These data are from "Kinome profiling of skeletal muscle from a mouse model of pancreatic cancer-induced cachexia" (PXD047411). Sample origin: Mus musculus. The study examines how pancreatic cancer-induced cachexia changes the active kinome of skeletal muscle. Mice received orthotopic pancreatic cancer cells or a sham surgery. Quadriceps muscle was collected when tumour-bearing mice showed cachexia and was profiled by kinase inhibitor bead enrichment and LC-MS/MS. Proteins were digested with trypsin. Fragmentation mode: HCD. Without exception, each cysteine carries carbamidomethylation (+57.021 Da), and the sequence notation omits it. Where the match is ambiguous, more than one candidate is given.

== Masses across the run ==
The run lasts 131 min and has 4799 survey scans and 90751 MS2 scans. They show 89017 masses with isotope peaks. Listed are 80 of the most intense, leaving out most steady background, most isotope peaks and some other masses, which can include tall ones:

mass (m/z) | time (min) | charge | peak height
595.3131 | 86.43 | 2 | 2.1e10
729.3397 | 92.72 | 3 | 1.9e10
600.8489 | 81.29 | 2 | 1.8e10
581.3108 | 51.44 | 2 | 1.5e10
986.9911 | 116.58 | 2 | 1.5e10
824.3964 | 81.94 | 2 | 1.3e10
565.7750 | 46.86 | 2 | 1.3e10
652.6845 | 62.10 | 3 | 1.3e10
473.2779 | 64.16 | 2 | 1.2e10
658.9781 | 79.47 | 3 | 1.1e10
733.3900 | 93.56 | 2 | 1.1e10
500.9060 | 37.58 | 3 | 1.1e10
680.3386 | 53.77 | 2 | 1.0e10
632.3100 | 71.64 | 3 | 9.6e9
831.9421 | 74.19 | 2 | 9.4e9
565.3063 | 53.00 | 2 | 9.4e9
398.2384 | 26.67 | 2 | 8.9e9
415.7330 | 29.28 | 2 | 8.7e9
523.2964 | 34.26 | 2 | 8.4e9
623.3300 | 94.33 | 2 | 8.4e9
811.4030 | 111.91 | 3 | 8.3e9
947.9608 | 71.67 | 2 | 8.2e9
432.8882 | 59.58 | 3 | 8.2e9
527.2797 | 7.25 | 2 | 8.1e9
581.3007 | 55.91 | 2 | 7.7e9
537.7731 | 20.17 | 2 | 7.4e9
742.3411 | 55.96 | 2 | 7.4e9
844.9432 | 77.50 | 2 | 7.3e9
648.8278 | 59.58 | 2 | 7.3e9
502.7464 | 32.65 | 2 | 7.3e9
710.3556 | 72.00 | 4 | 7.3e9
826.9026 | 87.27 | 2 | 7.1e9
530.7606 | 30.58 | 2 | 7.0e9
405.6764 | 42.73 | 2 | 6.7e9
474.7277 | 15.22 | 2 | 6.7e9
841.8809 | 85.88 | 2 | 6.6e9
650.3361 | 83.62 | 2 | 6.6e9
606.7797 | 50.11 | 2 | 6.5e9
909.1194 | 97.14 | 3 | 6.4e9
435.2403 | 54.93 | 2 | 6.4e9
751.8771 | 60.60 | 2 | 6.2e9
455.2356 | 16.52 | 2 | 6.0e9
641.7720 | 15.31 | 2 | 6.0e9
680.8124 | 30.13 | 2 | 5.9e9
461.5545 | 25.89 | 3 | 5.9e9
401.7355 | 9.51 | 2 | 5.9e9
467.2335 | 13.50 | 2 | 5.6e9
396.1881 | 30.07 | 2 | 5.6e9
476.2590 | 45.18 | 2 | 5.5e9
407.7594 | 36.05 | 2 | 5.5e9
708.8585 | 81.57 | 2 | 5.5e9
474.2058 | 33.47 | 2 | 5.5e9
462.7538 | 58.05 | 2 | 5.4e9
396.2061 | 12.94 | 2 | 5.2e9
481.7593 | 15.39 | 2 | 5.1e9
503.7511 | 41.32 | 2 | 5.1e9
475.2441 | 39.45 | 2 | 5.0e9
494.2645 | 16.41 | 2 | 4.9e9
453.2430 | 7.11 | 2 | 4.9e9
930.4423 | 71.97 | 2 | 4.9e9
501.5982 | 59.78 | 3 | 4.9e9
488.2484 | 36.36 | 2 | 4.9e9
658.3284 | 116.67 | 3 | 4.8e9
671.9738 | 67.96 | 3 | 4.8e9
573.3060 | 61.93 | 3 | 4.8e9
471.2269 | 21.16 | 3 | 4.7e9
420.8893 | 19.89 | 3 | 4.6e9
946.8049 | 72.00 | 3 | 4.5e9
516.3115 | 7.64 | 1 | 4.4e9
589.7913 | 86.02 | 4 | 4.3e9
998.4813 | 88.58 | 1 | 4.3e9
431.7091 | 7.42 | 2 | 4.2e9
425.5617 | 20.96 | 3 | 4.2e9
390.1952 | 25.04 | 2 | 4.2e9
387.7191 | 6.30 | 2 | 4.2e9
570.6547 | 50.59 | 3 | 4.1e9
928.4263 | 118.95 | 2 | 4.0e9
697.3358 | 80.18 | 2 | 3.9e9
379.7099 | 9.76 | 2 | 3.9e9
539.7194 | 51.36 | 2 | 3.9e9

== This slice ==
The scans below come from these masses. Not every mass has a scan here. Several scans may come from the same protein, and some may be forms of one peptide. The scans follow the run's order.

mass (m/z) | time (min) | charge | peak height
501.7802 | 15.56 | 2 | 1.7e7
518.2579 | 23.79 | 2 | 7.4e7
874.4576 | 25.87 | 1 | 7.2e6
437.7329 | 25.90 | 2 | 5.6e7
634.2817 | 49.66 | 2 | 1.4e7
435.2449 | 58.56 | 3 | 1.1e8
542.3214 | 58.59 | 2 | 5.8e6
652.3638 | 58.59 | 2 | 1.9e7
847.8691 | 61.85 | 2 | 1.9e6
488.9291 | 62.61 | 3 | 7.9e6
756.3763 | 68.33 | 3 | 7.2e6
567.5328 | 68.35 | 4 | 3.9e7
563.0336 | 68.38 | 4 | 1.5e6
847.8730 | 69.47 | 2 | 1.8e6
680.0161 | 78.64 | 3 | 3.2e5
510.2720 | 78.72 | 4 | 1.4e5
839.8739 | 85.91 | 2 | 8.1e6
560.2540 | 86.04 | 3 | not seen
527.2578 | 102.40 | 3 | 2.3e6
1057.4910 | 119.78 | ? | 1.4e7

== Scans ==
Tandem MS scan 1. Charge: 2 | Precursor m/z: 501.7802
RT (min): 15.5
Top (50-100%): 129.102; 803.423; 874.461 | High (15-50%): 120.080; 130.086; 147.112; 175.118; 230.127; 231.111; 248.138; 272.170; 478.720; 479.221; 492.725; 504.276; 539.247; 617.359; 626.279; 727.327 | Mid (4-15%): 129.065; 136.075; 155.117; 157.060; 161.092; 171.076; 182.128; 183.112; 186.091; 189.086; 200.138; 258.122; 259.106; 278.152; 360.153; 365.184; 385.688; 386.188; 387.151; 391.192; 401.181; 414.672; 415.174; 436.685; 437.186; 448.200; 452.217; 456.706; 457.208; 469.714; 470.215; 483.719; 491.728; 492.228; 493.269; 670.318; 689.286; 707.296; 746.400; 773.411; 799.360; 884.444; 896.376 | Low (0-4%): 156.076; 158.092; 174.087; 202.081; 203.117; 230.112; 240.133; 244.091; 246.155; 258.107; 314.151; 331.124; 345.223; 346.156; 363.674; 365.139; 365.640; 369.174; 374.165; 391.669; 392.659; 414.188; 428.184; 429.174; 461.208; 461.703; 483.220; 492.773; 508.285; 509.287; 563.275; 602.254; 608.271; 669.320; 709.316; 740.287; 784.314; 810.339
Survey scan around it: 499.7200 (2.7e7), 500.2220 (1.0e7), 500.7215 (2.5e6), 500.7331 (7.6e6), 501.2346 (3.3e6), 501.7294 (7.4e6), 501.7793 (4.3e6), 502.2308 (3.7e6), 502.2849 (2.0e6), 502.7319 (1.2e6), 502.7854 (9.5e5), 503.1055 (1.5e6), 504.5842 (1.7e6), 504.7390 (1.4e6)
Potential peptides:
#1 KAGEILSER | 0.99
Fragment assignments: 158.092 (y1-17), 175.118 (y1), 182.128 (b2-18), 183.112 (b2-17), 200.138 (b2), 240.133 (b3-17), 258.107 (int AGE), 369.174 (b4-17), 374.165 (y3-17), 391.192 (y3), 492.773 (p-18^2), 493.269 (p-17^2), 504.276 (y4), 617.359 (y5), 746.400 (y6), 803.423 (y7), 874.461 (y8)
Looks chimeric with: QFTSSSSMK [z=2] - 147.112 (y1), 278.152 (y2), 365.184 (y3), 452.217 (y4), 539.247 (y5), 626.279 (y6), 727.327 (y7)

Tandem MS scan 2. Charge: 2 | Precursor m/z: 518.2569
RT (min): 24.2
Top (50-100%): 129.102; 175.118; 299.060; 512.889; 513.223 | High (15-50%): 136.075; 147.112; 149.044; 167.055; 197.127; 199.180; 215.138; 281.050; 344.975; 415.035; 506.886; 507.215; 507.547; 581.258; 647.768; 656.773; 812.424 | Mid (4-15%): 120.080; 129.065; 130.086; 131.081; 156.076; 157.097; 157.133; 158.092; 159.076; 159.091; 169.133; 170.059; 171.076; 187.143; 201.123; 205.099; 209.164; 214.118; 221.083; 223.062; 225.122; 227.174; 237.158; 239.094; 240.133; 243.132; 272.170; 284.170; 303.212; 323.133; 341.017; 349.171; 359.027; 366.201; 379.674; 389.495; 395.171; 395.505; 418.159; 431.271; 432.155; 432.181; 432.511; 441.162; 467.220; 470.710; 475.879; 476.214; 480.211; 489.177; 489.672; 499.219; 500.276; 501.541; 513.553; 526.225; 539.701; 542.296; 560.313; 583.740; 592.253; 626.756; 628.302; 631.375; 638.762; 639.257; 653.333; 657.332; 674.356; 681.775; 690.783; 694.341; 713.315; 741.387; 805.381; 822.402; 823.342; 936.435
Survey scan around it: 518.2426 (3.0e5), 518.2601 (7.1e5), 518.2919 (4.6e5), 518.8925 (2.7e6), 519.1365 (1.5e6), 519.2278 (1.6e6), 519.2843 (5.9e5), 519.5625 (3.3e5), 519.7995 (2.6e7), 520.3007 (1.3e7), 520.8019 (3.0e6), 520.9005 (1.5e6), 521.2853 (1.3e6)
Potential peptides:
#1 VNQITMSDK | 0.90
Fragment assignments: 129.102 (y1-18), 130.086 (y1-17), 147.112 (y1), 214.118 (b2), 349.171 (y3), 480.211 (y4), 581.258 (y5), 694.341 (y6), 805.381 (y7-17), 822.402 (y7), 936.435 (y8)

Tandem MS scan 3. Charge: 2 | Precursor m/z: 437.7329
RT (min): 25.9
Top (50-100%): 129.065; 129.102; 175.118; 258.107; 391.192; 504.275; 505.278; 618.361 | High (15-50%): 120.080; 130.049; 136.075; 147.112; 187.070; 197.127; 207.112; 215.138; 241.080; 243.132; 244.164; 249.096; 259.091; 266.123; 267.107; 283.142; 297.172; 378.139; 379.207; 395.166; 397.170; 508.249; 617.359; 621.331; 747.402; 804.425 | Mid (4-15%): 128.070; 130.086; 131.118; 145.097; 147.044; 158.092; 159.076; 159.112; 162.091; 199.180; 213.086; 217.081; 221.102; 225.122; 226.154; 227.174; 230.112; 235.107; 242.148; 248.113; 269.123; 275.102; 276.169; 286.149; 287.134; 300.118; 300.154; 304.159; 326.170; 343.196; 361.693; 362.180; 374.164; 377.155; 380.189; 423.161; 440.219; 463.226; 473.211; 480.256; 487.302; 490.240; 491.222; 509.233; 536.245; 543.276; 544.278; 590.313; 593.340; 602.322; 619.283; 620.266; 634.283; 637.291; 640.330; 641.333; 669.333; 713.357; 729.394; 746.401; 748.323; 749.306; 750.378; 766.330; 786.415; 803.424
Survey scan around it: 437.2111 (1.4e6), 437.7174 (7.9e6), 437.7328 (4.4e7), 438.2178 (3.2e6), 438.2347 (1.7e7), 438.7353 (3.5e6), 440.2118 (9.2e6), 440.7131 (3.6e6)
Compared with scan 1, the neutral mass is about 128.09 Da lighter. Recurring here: scan 1's y1, y3, y4, y5, y6 and y7.
Potential peptides:
#1 AGEILSER | 0.99
Fragment assignments: 129.065 (b2), 158.092 (y1-17), 175.118 (y1), 230.112 (a3), 258.107 (b3), 286.149 (y2-18), 287.134 (y2-17), 300.154 (int GEI), 304.159 (y2), 374.164 (y3-17), 391.192 (y3), 504.275 (y4), 617.359 (y5), 746.401 (y6), 803.424 (y7)

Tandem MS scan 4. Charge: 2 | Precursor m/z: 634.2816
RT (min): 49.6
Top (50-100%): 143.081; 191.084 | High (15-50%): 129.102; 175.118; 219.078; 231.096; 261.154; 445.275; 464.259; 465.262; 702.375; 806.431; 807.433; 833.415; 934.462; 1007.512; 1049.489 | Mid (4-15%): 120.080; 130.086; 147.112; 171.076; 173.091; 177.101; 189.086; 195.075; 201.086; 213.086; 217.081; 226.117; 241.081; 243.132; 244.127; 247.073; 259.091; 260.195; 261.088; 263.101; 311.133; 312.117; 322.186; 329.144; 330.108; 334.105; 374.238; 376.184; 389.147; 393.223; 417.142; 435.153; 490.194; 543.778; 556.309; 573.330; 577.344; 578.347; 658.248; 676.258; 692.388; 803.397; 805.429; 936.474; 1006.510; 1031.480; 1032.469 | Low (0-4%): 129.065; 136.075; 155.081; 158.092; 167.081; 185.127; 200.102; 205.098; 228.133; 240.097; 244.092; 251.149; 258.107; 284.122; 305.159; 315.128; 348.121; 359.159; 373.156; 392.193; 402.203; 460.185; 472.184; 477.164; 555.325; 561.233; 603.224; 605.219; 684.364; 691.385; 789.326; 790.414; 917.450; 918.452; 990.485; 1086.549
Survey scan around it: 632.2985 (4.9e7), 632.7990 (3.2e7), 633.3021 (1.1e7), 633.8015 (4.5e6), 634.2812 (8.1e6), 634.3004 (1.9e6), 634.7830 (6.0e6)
Potential peptides:
#1 SMDTMEQALNK | 0.99
Fragment assignments: 129.102 (y1-18), 130.086 (y1-17), 147.112 (y1), 191.084 (a2), 219.078 (b2), 244.127 (y2-17), 261.154 (y2), 311.133 (int EQA-18), 329.144 (int EQA), 330.108 (int MDT-18), 334.105 (b3), 348.121 (int MDT), 374.238 (y3), 389.147 (int MEQ), 417.142 (b4-18), 435.153 (b4), 445.275 (y4), 460.185 (int MEQA), 477.164 (int DTME), 490.194 (int TMEQ), 556.309 (y5-17), 573.330 (y5), 684.364 (y6-18), 702.375 (y6), 833.415 (y7), 934.462 (y8), 1031.480 (y9-18), 1032.469 (y9-17), 1049.489 (y9)

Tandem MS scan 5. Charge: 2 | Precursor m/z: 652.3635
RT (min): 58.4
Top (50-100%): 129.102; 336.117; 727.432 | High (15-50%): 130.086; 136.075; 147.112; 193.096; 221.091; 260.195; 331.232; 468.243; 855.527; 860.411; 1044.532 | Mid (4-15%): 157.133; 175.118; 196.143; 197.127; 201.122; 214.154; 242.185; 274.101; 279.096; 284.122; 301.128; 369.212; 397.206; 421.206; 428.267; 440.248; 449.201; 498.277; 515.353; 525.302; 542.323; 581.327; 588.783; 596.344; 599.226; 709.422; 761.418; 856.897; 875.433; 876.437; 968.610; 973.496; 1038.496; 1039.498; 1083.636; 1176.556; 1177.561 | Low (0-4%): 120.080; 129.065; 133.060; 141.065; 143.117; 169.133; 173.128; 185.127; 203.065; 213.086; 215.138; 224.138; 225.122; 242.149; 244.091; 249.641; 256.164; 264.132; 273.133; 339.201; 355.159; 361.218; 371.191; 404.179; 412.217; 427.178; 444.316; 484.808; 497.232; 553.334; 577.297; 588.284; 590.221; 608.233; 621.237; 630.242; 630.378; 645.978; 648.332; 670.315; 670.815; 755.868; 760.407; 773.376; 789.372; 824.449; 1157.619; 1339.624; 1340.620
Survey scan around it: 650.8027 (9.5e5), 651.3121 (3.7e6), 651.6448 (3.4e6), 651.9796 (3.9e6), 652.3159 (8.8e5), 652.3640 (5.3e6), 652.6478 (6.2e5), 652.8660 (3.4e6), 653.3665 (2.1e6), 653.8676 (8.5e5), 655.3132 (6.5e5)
Potential peptides:
#1 GYDLKPDAIAIK | 0.99
Fragment assignments: 129.102 (y1-18), 130.086 (y1-17), 136.075 (imm. Y), 147.112 (y1), 157.133 (int AI-28), 185.127 (int AI), 193.096 (a2), 213.086 (int PD), 221.091 (b2), 242.185 (y2-18), 256.164 (int AIA), 260.195 (y2), 279.096 (int YD), 284.122 (int PDA), 331.232 (y3), 336.117 (b3), 371.191 (int DAIA), 397.206 (int PDAI), 412.217 (int KPDA), 421.206 (a4), 428.267 (y8^2), 444.316 (y4), 449.201 (b4), 468.243 (int PDAIA), 484.808 (y9^2), 515.353 (y5), 542.323 (y10^2), 577.297 (b5), 581.327 (int PDAIAI), 630.378 (y6), 709.422 (y7-18), 727.432 (y7), 789.372 (b7), 855.527 (y8), 860.411 (b8), 968.610 (y9), 973.496 (b9), 1044.532 (b10), 1083.636 (y10), 1157.619 (b11)
Looks chimeric with: QLSDAVYHYDYVHSVR [z=3] - 175.118 (y1), 242.149 (b2), 361.218 (y3), 498.277 (y4), 760.407 (y6), 875.433 (y7), 1038.496 (y8)

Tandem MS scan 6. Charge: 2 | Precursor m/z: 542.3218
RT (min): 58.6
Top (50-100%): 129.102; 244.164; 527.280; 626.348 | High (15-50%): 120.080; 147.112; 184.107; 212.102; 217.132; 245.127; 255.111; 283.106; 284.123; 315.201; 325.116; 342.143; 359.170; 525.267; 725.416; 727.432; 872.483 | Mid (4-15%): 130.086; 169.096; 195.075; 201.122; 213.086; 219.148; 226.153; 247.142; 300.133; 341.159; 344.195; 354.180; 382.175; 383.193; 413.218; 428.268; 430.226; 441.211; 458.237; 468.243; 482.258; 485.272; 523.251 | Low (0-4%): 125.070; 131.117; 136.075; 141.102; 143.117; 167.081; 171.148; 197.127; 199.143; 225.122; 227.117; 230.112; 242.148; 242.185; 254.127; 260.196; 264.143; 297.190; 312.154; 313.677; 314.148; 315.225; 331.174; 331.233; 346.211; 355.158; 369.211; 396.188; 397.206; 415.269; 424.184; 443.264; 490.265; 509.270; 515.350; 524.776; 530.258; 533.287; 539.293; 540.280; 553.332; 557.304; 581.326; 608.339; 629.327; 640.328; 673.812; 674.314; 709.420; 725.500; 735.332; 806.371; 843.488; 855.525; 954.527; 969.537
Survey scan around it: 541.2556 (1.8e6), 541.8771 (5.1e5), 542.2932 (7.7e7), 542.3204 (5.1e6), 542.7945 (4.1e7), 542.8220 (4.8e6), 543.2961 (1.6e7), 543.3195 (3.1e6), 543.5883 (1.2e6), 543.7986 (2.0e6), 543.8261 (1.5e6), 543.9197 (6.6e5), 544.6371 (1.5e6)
Compared with scan 5, the neutral mass is about 220.08 Da lighter. The two peak together, so the shorter may have broken off the longer in the ion source. Recurring here: scan 5's y1, y2, y3, y5, y7, y8 and y8^2. Shifted by that mass: scan 5's b8 to 640.328 (b6 here).
Potential peptides:
#1 DLKPDAIAIK | 0.90
Fragment assignments: 129.102 (y1-18), 130.086 (y1-17), 147.112 (y1), 201.122 (a2), 242.185 (y2-18), 260.196 (y2), 312.154 (b6-17^2), 331.233 (y3), 428.268 (y8^2), 515.350 (y5), 640.328 (b6), 709.420 (y7-18), 727.432 (y7), 855.525 (y8)

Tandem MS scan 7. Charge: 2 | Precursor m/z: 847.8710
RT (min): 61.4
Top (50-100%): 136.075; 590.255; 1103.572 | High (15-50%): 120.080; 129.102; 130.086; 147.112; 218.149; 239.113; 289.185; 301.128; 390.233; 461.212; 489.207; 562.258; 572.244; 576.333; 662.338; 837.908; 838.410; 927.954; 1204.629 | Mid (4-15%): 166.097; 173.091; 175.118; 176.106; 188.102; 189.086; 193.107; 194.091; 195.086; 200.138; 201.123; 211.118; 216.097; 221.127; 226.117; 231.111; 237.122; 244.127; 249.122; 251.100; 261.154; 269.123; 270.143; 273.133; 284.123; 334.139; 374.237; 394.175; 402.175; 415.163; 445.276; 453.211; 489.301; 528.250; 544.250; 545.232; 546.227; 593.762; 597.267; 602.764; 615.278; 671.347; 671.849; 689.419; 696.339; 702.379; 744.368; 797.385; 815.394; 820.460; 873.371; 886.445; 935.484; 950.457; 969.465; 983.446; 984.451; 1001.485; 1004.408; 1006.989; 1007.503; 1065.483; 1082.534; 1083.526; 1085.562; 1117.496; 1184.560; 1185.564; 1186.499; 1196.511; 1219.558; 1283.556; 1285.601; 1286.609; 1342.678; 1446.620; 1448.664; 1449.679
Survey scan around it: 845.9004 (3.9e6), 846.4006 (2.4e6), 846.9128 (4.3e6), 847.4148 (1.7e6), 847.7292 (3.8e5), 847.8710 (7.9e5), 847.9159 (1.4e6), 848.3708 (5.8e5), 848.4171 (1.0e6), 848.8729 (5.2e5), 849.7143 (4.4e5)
Relative to scan 4, this peptide measures about 427.18 Da heavier. Shared peaks include that scan's y1, y2, y3, y4 and y6.
Potential peptides:
#1 FTYSMDTM[+15.9949]EQALNK | 0.99
Fragment assignments: 120.080 (imm. F), 129.102 (y1-18), 130.086 (y1-17), 136.075 (imm. Y), 147.112 (y1), 221.127 (a2), 231.111 (b2-18), 244.127 (y2-17), 249.122 (b2), 261.154 (y2), 374.237 (y3), 394.175 (b3-18), 445.276 (y4), 590.255 (y10-17^2), 702.379 (y6), 950.457 (y8), 1001.485 (y9-64), 1065.483 (y9), 1219.558 (y11-64), 1283.556 (y11), 1446.620 (y12)
Looks chimeric with: TSYHTPADMLSVTAAK [z=2] - 189.086 (b2), 218.149 (y2), 289.185 (y3), 390.233 (y4), 489.207 (b4), 489.301 (y5), 576.333 (y6), 689.419 (y7), 820.460 (y8), 873.371 (b8), 935.484 (y9), 1004.408 (b9), 1103.572 (y11), 1117.496 (b10)

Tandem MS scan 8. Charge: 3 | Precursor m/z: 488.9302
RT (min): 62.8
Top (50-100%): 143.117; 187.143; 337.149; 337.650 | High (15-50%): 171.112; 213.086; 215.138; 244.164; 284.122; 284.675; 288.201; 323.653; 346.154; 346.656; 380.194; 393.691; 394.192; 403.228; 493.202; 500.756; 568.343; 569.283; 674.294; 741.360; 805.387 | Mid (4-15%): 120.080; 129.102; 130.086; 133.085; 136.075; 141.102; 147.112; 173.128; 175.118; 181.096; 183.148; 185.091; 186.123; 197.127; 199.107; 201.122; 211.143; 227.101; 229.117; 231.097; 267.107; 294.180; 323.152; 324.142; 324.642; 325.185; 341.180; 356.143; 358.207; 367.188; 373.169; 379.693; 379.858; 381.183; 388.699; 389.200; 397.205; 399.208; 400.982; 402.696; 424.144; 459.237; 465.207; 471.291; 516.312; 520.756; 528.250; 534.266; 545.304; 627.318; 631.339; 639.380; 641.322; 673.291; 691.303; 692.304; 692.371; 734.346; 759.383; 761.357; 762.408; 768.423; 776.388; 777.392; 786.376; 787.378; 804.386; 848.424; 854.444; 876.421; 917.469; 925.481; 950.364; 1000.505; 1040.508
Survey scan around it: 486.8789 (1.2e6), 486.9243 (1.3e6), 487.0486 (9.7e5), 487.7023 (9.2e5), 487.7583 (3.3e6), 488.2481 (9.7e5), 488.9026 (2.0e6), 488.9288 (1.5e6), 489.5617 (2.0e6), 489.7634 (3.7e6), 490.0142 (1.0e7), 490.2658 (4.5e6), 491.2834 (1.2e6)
Potential peptides:
#1 TLLPDALNVEHSR | 0.99
Fragment assignments: 175.118 (y1), 187.143 (a2), 197.127 (b2-18), 215.138 (b2), 379.858 (y10^3), 399.208 (y3), 520.756 (y9^2), 528.250 (y4), 569.283 (y10^2), 627.318 (y5), 741.360 (y6), 854.444 (y7), 925.481 (y8), 1040.508 (y9)

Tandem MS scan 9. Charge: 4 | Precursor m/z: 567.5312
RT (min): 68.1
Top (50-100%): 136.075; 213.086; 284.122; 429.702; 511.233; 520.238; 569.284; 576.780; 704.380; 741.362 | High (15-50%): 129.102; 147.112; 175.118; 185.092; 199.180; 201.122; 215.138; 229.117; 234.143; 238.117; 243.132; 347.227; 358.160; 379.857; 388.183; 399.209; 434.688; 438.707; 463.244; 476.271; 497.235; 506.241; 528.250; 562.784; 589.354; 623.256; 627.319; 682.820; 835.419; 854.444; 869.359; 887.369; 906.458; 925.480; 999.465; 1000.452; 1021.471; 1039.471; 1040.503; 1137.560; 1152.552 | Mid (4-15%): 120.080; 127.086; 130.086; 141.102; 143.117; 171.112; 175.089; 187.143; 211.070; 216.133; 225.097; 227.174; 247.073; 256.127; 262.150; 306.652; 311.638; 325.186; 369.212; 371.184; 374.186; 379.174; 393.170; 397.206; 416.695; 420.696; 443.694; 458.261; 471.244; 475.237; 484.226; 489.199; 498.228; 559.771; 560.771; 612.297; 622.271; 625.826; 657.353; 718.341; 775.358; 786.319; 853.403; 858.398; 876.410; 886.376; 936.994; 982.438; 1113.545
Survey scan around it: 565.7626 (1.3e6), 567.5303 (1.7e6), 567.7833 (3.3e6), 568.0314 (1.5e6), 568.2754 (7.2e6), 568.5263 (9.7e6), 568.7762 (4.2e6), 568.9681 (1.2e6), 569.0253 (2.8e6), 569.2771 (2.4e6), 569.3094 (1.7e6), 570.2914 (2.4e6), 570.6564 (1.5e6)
Relative to scan 8, this peptide measures about 802.33 Da heavier. Shared peaks include that scan's y4, y5, y6, y7, y8, y9, y10^2 and y10^3.
Potential peptides:
#1 QPYHNYTLLPDALNVEHSR | 0.99
Fragment assignments: 136.075 (imm. Y), 175.118 (y1), 262.150 (y2), 284.122 (int PDA), 311.638 (b5-18^2), 371.184 (y6^2), 379.857 (y10^3), 393.170 (b6-18^2), 397.206 (int LPDA), 399.209 (y3), 443.694 (b7-18^2), 463.244 (y8^2), 528.250 (y4), 560.771 (y10-17^2), 569.284 (y10^2), 622.271 (b5-18), 623.256 (b5-17), 625.826 (y11^2), 627.319 (y5), 741.362 (y6), 786.319 (b6-17), 854.444 (y7), 886.376 (b7-18), 887.369 (b7-17), 925.480 (y8), 999.465 (b8-18), 1000.452 (b8-17), 1040.503 (y9), 1137.560 (y10)

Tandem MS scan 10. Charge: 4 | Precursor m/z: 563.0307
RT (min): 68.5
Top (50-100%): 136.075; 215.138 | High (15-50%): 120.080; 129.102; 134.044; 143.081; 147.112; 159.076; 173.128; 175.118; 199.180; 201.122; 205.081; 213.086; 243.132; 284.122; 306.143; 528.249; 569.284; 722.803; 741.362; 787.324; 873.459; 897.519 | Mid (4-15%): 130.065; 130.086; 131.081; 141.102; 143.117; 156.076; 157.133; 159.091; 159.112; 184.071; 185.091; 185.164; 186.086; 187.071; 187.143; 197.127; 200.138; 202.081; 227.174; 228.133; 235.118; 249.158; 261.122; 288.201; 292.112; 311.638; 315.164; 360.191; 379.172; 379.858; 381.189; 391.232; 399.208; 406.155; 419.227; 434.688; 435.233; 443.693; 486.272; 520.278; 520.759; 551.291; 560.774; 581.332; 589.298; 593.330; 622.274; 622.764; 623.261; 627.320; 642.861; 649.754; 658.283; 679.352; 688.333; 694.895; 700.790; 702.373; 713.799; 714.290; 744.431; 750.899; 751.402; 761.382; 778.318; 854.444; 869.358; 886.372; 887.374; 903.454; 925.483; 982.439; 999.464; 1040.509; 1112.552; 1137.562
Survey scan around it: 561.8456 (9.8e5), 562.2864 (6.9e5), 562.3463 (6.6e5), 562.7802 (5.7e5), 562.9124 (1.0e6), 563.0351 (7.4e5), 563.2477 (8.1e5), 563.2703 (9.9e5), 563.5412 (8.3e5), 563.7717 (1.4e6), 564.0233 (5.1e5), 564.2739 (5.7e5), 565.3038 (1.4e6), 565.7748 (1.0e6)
Against scan 9, this peptide measures about 18.00 Da lighter. Recurring here: that scan's y5, y6, y7, y8, y9, y10, y10^2 and y10^3.
Potential peptides:
#1 QPYHNYT[-18.0106]LLPDALNVEHSR | 0.80
Fragment assignments: 136.075 (imm. Y), 175.118 (y1), 284.122 (int PDA), 311.638 (b5-18^2), 360.191 (int YT[-18.0106]L), 379.858 (y10^3), 399.208 (y3), 434.688 (b7-18^2), 443.693 (b7^2), 520.759 (y9^2), 528.249 (y4), 560.774 (y10-17^2), 569.284 (y10^2), 622.274 (b5-18), 623.261 (b5-17), 627.320 (y5), 741.362 (y6), 854.444 (y7), 869.358 (b7-17), 925.483 (y8), 982.439 (b8-17), 999.464 (b8), 1040.509 (y9), 1112.552 (b9), 1137.562 (y10)

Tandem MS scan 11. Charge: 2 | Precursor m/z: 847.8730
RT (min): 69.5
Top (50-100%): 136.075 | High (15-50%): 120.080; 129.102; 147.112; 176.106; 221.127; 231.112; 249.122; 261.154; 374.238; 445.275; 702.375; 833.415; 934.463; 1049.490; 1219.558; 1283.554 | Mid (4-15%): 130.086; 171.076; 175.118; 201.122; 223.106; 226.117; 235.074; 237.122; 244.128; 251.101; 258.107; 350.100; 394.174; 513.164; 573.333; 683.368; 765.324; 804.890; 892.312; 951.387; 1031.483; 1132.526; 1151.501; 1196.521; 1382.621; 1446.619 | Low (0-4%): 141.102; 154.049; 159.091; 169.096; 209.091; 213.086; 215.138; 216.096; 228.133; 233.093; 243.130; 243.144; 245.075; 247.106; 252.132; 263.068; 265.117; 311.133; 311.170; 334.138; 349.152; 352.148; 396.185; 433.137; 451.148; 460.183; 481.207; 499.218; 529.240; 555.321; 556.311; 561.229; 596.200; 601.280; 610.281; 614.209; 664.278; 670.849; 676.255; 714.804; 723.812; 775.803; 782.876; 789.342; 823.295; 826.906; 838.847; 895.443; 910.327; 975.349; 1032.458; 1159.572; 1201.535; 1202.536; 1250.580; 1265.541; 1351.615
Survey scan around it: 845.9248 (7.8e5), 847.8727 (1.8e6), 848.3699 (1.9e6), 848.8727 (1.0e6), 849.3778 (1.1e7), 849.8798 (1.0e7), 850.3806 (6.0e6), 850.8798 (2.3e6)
The same precursor as scan 7, but 8 min later. A modification may sit on another residue here, which would move the fragments between the two sites. The peaks in common include that scan's b2, y1, y2, y3, y4, y6, y11 and y12.
Potential peptides:
#1 FTYSM[+15.9949]DTMEQALNK | 0.99
Fragment assignments: 120.080 (imm. F), 129.102 (y1-18), 130.086 (y1-17), 136.075 (imm. Y), 147.112 (y1), 221.127 (a2), 223.106 (int YS-28), 228.133 (int LN), 231.112 (b2-18), 233.093 (int TM), 235.074 (int SM[+15.9949]), 237.122 (int TY-28), 243.144 (y2-18), 244.128 (y2-17), 247.106 (int TY-18), 249.122 (b2), 251.101 (int YS), 258.107 (int EQ), 261.154 (y2), 263.068 (int M[+15.9949]D), 265.117 (int TY), 334.138 (int TYS-18), 350.100 (int SM[+15.9949]D), 352.148 (int TYS), 374.238 (y3), 394.174 (b3-18), 445.275 (y4), 451.148 (int SM[+15.9949]DT), 460.183 (int MEQA), 481.207 (b4-18), 499.218 (b4), 513.164 (int YSM[+15.9949]D), 556.311 (y5-17), 573.333 (y5), 702.375 (y6), 714.804 (y12-18^2), 723.812 (y12^2), 765.324 (y13-18^2), 833.415 (y7), 934.463 (y8), 975.349 (b8-18), 1031.483 (y9-18), 1032.458 (y9-17), 1049.490 (y9), 1132.526 (y10-64), 1196.521 (y10), 1219.558 (y11-64), 1265.541 (y11-18), 1283.554 (y11), 1382.621 (y12-64), 1446.619 (y12)

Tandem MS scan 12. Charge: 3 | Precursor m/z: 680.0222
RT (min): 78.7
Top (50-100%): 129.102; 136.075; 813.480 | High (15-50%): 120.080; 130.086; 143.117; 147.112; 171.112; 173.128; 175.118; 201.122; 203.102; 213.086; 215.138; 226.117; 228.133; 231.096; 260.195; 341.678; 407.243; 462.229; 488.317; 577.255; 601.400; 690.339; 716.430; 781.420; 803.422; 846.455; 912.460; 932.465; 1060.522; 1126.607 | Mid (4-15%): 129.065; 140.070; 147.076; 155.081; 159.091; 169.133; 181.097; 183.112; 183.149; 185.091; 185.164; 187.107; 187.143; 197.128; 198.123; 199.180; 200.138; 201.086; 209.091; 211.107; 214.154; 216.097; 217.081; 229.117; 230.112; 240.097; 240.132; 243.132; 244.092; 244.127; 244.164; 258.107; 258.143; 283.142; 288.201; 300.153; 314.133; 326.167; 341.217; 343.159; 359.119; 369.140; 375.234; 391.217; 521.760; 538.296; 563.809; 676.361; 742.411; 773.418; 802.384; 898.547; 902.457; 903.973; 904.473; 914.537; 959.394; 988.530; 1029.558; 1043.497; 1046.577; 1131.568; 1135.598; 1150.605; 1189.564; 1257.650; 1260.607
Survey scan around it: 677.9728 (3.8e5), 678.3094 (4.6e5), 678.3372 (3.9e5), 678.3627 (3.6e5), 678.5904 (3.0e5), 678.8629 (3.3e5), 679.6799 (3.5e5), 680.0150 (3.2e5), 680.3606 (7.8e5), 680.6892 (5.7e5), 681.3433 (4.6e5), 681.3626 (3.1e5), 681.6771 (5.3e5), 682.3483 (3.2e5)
Potential peptides:
#1 DKTSIHVMPDTPDILLSR | 0.98
Fragment assignments: 175.118 (y1), 226.117 (b2-18), 244.127 (b2), 314.133 (int PDT), 341.678 (b6^2), 375.234 (y3), 391.217 (b7^2), 407.243 (y7^2), 488.317 (y4), 563.809 (y10^2), 601.400 (y5), 716.430 (y6), 781.420 (b7), 813.480 (y7), 912.460 (b8), 914.537 (y8), 932.465 (b17^2), 1029.558 (y9), 1126.607 (y10), 1257.650 (y11)

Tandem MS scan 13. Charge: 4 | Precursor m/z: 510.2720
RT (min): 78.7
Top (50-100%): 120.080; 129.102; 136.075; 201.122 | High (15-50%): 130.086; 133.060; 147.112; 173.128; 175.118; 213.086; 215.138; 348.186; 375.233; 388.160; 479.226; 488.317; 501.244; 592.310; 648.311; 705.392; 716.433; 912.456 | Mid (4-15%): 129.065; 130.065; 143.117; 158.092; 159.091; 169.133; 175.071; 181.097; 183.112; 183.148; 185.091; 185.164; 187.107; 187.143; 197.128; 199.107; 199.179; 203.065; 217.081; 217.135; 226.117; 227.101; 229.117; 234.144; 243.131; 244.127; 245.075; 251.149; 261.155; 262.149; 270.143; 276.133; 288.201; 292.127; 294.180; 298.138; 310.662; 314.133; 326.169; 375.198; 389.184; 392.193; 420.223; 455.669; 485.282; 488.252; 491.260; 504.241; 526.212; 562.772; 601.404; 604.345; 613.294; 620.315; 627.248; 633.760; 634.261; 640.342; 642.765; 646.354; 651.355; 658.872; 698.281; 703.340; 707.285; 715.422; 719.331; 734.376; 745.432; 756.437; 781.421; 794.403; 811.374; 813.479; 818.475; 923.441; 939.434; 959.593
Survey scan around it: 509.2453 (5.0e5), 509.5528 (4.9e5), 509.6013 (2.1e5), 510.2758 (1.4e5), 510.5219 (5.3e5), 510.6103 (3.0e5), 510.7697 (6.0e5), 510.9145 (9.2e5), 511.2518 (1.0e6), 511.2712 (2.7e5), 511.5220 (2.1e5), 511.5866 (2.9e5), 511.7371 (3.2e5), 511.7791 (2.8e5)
The same neutral mass as scan 12, in a different charge state and at about the same time. Shared peaks include scan 12's b7, b8, y1, y3, y4, y5, y6 and y7.
Potential peptides:
#1 DKTSIHVMPDTPDILLSR | 0.98
Fragment assignments: 158.092 (y1-17), 175.118 (y1), 226.117 (b2-18), 227.101 (b2-17), 244.127 (b2), 262.149 (y2), 375.233 (y3), 488.317 (y4), 562.772 (b10^2), 601.404 (y5), 613.294 (b11^2), 620.315 (y11-18^2), 716.433 (y6), 719.331 (b13^2), 781.421 (b7), 813.479 (y7), 912.456 (b8)
Looks chimeric with: SYHIFYQIMSNK [z=3] - 147.112 (y1), 261.155 (y2), 348.186 (y3), 388.160 (b3), 479.226 (y4), 501.244 (b4), 592.310 (y5), 648.311 (b5), 811.374 (b6), 939.434 (b7)

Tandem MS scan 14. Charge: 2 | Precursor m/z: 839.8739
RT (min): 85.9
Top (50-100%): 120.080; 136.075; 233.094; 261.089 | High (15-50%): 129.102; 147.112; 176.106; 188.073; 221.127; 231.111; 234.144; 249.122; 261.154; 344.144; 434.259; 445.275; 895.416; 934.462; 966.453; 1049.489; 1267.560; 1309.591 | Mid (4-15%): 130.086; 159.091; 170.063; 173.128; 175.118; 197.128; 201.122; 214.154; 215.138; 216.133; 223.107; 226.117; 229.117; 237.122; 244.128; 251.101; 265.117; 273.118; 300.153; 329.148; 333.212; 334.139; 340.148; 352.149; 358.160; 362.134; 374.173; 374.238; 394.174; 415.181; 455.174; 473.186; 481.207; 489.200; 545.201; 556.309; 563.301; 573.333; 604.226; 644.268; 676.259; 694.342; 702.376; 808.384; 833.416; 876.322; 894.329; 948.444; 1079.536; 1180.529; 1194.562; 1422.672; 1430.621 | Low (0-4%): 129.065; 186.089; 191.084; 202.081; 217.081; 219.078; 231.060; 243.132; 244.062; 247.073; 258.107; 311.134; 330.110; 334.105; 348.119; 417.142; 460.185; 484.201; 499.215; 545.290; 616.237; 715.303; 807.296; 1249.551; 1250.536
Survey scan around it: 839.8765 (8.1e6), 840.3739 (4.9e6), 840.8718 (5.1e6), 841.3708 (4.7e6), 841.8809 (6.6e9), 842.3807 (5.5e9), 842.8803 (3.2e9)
Compared with scan 7, the neutral mass is about 15.99 Da lighter. Recurring here: scan 7's b2, y1, y2, y3, y4 and y6. Moved by the same mass: that scan's y8 to 934.462, y9 to 1049.489, y11 to 1267.560, y12 to 1430.621.
Potential peptides:
#1 FTYSMDTMEQALNK | 0.99
Fragment assignments: 120.080 (imm. F), 129.102 (y1-18), 130.086 (y1-17), 136.075 (imm. Y), 147.112 (y1), 221.127 (a2), 231.111 (b2-18), 244.128 (y2-17), 249.122 (b2), 261.154 (y2), 330.110 (int MDT-18), 334.105 (int SMD), 334.139 (int TYS-18), 348.119 (int MDT), 352.149 (int TYS), 362.134 (int TME), 374.238 (y3), 394.174 (b3-18), 445.275 (y4), 460.185 (int MEQA), 481.207 (b4-18), 499.215 (b4), 556.309 (y5-17), 573.333 (y5), 702.376 (y6), 833.416 (y7), 934.462 (y8), 1049.489 (y9), 1180.529 (y10), 1249.551 (y11-18), 1250.536 (y11-17), 1267.560 (y11), 1430.621 (y12)

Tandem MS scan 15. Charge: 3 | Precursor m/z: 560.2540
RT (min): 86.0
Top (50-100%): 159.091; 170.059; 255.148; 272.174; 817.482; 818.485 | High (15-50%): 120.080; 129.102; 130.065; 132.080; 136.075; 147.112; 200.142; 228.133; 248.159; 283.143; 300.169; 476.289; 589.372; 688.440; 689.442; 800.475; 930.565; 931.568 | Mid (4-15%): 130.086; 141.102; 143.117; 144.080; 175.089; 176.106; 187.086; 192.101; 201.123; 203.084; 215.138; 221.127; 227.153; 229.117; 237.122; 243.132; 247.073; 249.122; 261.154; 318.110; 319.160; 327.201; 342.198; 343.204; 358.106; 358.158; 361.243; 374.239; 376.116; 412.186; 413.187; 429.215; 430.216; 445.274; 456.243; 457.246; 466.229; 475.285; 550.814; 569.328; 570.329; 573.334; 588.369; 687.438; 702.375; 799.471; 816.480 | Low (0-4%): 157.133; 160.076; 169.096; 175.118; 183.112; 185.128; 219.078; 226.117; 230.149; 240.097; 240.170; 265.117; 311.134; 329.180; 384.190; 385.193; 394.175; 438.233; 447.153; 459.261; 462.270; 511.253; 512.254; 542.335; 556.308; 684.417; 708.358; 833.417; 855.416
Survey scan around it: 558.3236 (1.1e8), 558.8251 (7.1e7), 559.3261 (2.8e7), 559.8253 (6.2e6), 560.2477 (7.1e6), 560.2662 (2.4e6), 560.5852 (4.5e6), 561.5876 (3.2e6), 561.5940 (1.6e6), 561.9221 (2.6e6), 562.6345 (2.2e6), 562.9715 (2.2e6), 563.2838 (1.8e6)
Same neutral mass as scan 14, at another charge and at about the same time. Shared peaks include scan 14's b2, y1, y2, y3, y4, y5, y6 and y7.
Potential peptides:
#1 FTYSMDTMEQALNK | 0.90
Fragment assignments: 120.080 (imm. F), 129.102 (y1-18), 130.086 (y1-17), 136.075 (imm. Y), 147.112 (y1), 221.127 (a2), 249.122 (b2), 261.154 (y2), 374.239 (y3), 384.190 (a3), 394.175 (b3-18), 412.186 (b3), 445.274 (y4), 556.308 (y5-17), 573.334 (y5), 702.375 (y6), 833.417 (y7)
Looks chimeric with: YTFEIFDGK [z=2] - 265.117 (b2), 319.160 (y3), 466.229 (y4), 708.358 (y6), 855.416 (y7)

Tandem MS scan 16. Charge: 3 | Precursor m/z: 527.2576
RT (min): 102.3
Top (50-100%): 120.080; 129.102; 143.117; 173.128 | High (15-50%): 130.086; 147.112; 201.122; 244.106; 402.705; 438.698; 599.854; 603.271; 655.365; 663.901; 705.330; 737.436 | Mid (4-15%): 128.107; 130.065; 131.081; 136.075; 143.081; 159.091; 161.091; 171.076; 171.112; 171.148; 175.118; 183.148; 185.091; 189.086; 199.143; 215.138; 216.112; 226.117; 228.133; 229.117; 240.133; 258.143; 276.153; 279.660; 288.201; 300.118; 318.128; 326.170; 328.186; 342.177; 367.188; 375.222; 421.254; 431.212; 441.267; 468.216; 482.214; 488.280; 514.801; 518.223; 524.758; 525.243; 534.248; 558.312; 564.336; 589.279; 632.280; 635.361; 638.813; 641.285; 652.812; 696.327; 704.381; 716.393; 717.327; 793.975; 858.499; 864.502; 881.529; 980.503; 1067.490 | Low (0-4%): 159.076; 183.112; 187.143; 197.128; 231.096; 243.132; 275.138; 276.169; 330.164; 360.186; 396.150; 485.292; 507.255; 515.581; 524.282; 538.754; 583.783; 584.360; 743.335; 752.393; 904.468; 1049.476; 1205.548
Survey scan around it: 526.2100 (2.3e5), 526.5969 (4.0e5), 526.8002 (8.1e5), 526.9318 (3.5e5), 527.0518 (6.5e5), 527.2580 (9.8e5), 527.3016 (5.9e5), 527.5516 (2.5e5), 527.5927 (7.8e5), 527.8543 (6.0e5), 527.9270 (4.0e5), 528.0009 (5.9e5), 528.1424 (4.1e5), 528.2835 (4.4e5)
Potential peptides:
#1 GIGWVPIDSLEVEK, carrying a calcium ion in place of two protons (+37.947 Da) at an undetermined site | 0.90
Fragment assignments: 129.102 (y1-18), 130.086 (y1-17), 143.117 (a2), 147.112 (y1), 159.091 (imm. W), 171.112 (b2), 228.133 (b3), 258.143 (y2-18), 276.153 (y2), 330.164 (int SLE), 375.222 (y3), 525.243 (y9-18^2), 534.248 (y9^2), 583.783 (y10^2), 696.327 (y12-18^2), 704.381 (y6), 705.330 (y12^2), 1049.476 (y9-18), 1067.490 (y9), 1205.548 (b11)

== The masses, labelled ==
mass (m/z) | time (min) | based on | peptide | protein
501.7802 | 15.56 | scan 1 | KAGEILSER | Neb
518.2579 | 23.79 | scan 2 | VNQITMSDK | Neb
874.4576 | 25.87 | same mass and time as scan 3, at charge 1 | AGEILSER | Neb
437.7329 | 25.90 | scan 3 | AGEILSER | Neb
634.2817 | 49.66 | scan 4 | SMDTMEQALNK | Neb
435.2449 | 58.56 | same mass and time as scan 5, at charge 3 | GYDLKPDAIAIK | Neb
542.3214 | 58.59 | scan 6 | DLKPDAIAIK | Neb
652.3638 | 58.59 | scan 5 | GYDLKPDAIAIK | Neb
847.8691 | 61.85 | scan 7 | FTYSMDTM[+15.9949]EQALNK | Neb
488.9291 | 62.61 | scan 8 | TLLPDALNVEHSR | Neb
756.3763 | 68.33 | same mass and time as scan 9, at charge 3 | QPYHNYTLLPDALNVEHSR | Neb
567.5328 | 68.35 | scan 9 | QPYHNYTLLPDALNVEHSR | Neb
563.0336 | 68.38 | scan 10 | QPYHNYT[-18.0106]LLPDALNVEHSR (uncertain) | Neb, if the peptide is right
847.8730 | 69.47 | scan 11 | FTYSM[+15.9949]DTMEQALNK | Neb
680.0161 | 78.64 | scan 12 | DKTSIHVMPDTPDILLSR | Neb
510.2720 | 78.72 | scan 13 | DKTSIHVMPDTPDILLSR | Neb
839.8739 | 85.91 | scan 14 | FTYSMDTMEQALNK | Neb
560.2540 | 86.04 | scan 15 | FTYSMDTMEQALNK | Neb
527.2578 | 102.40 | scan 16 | GIGWVPIDSLEVEK, carrying a calcium ion in place of two protons (+37.947 Da) at an undetermined site | Neb
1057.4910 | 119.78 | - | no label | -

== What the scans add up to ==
- Scans 1, 2, 3, 4, 5, 6, 7, 8, 9, 11, 12, 13, 14, 15 and 16: 11 peptides of Nebulin (Neb, A0A571BF58). These scans cover residues 1646-1664, 1685-1698, 1701-1709, 1720-1733, 1751-1777 and 1790-1801 of its 7523 residues. Scan 10 may belong here too.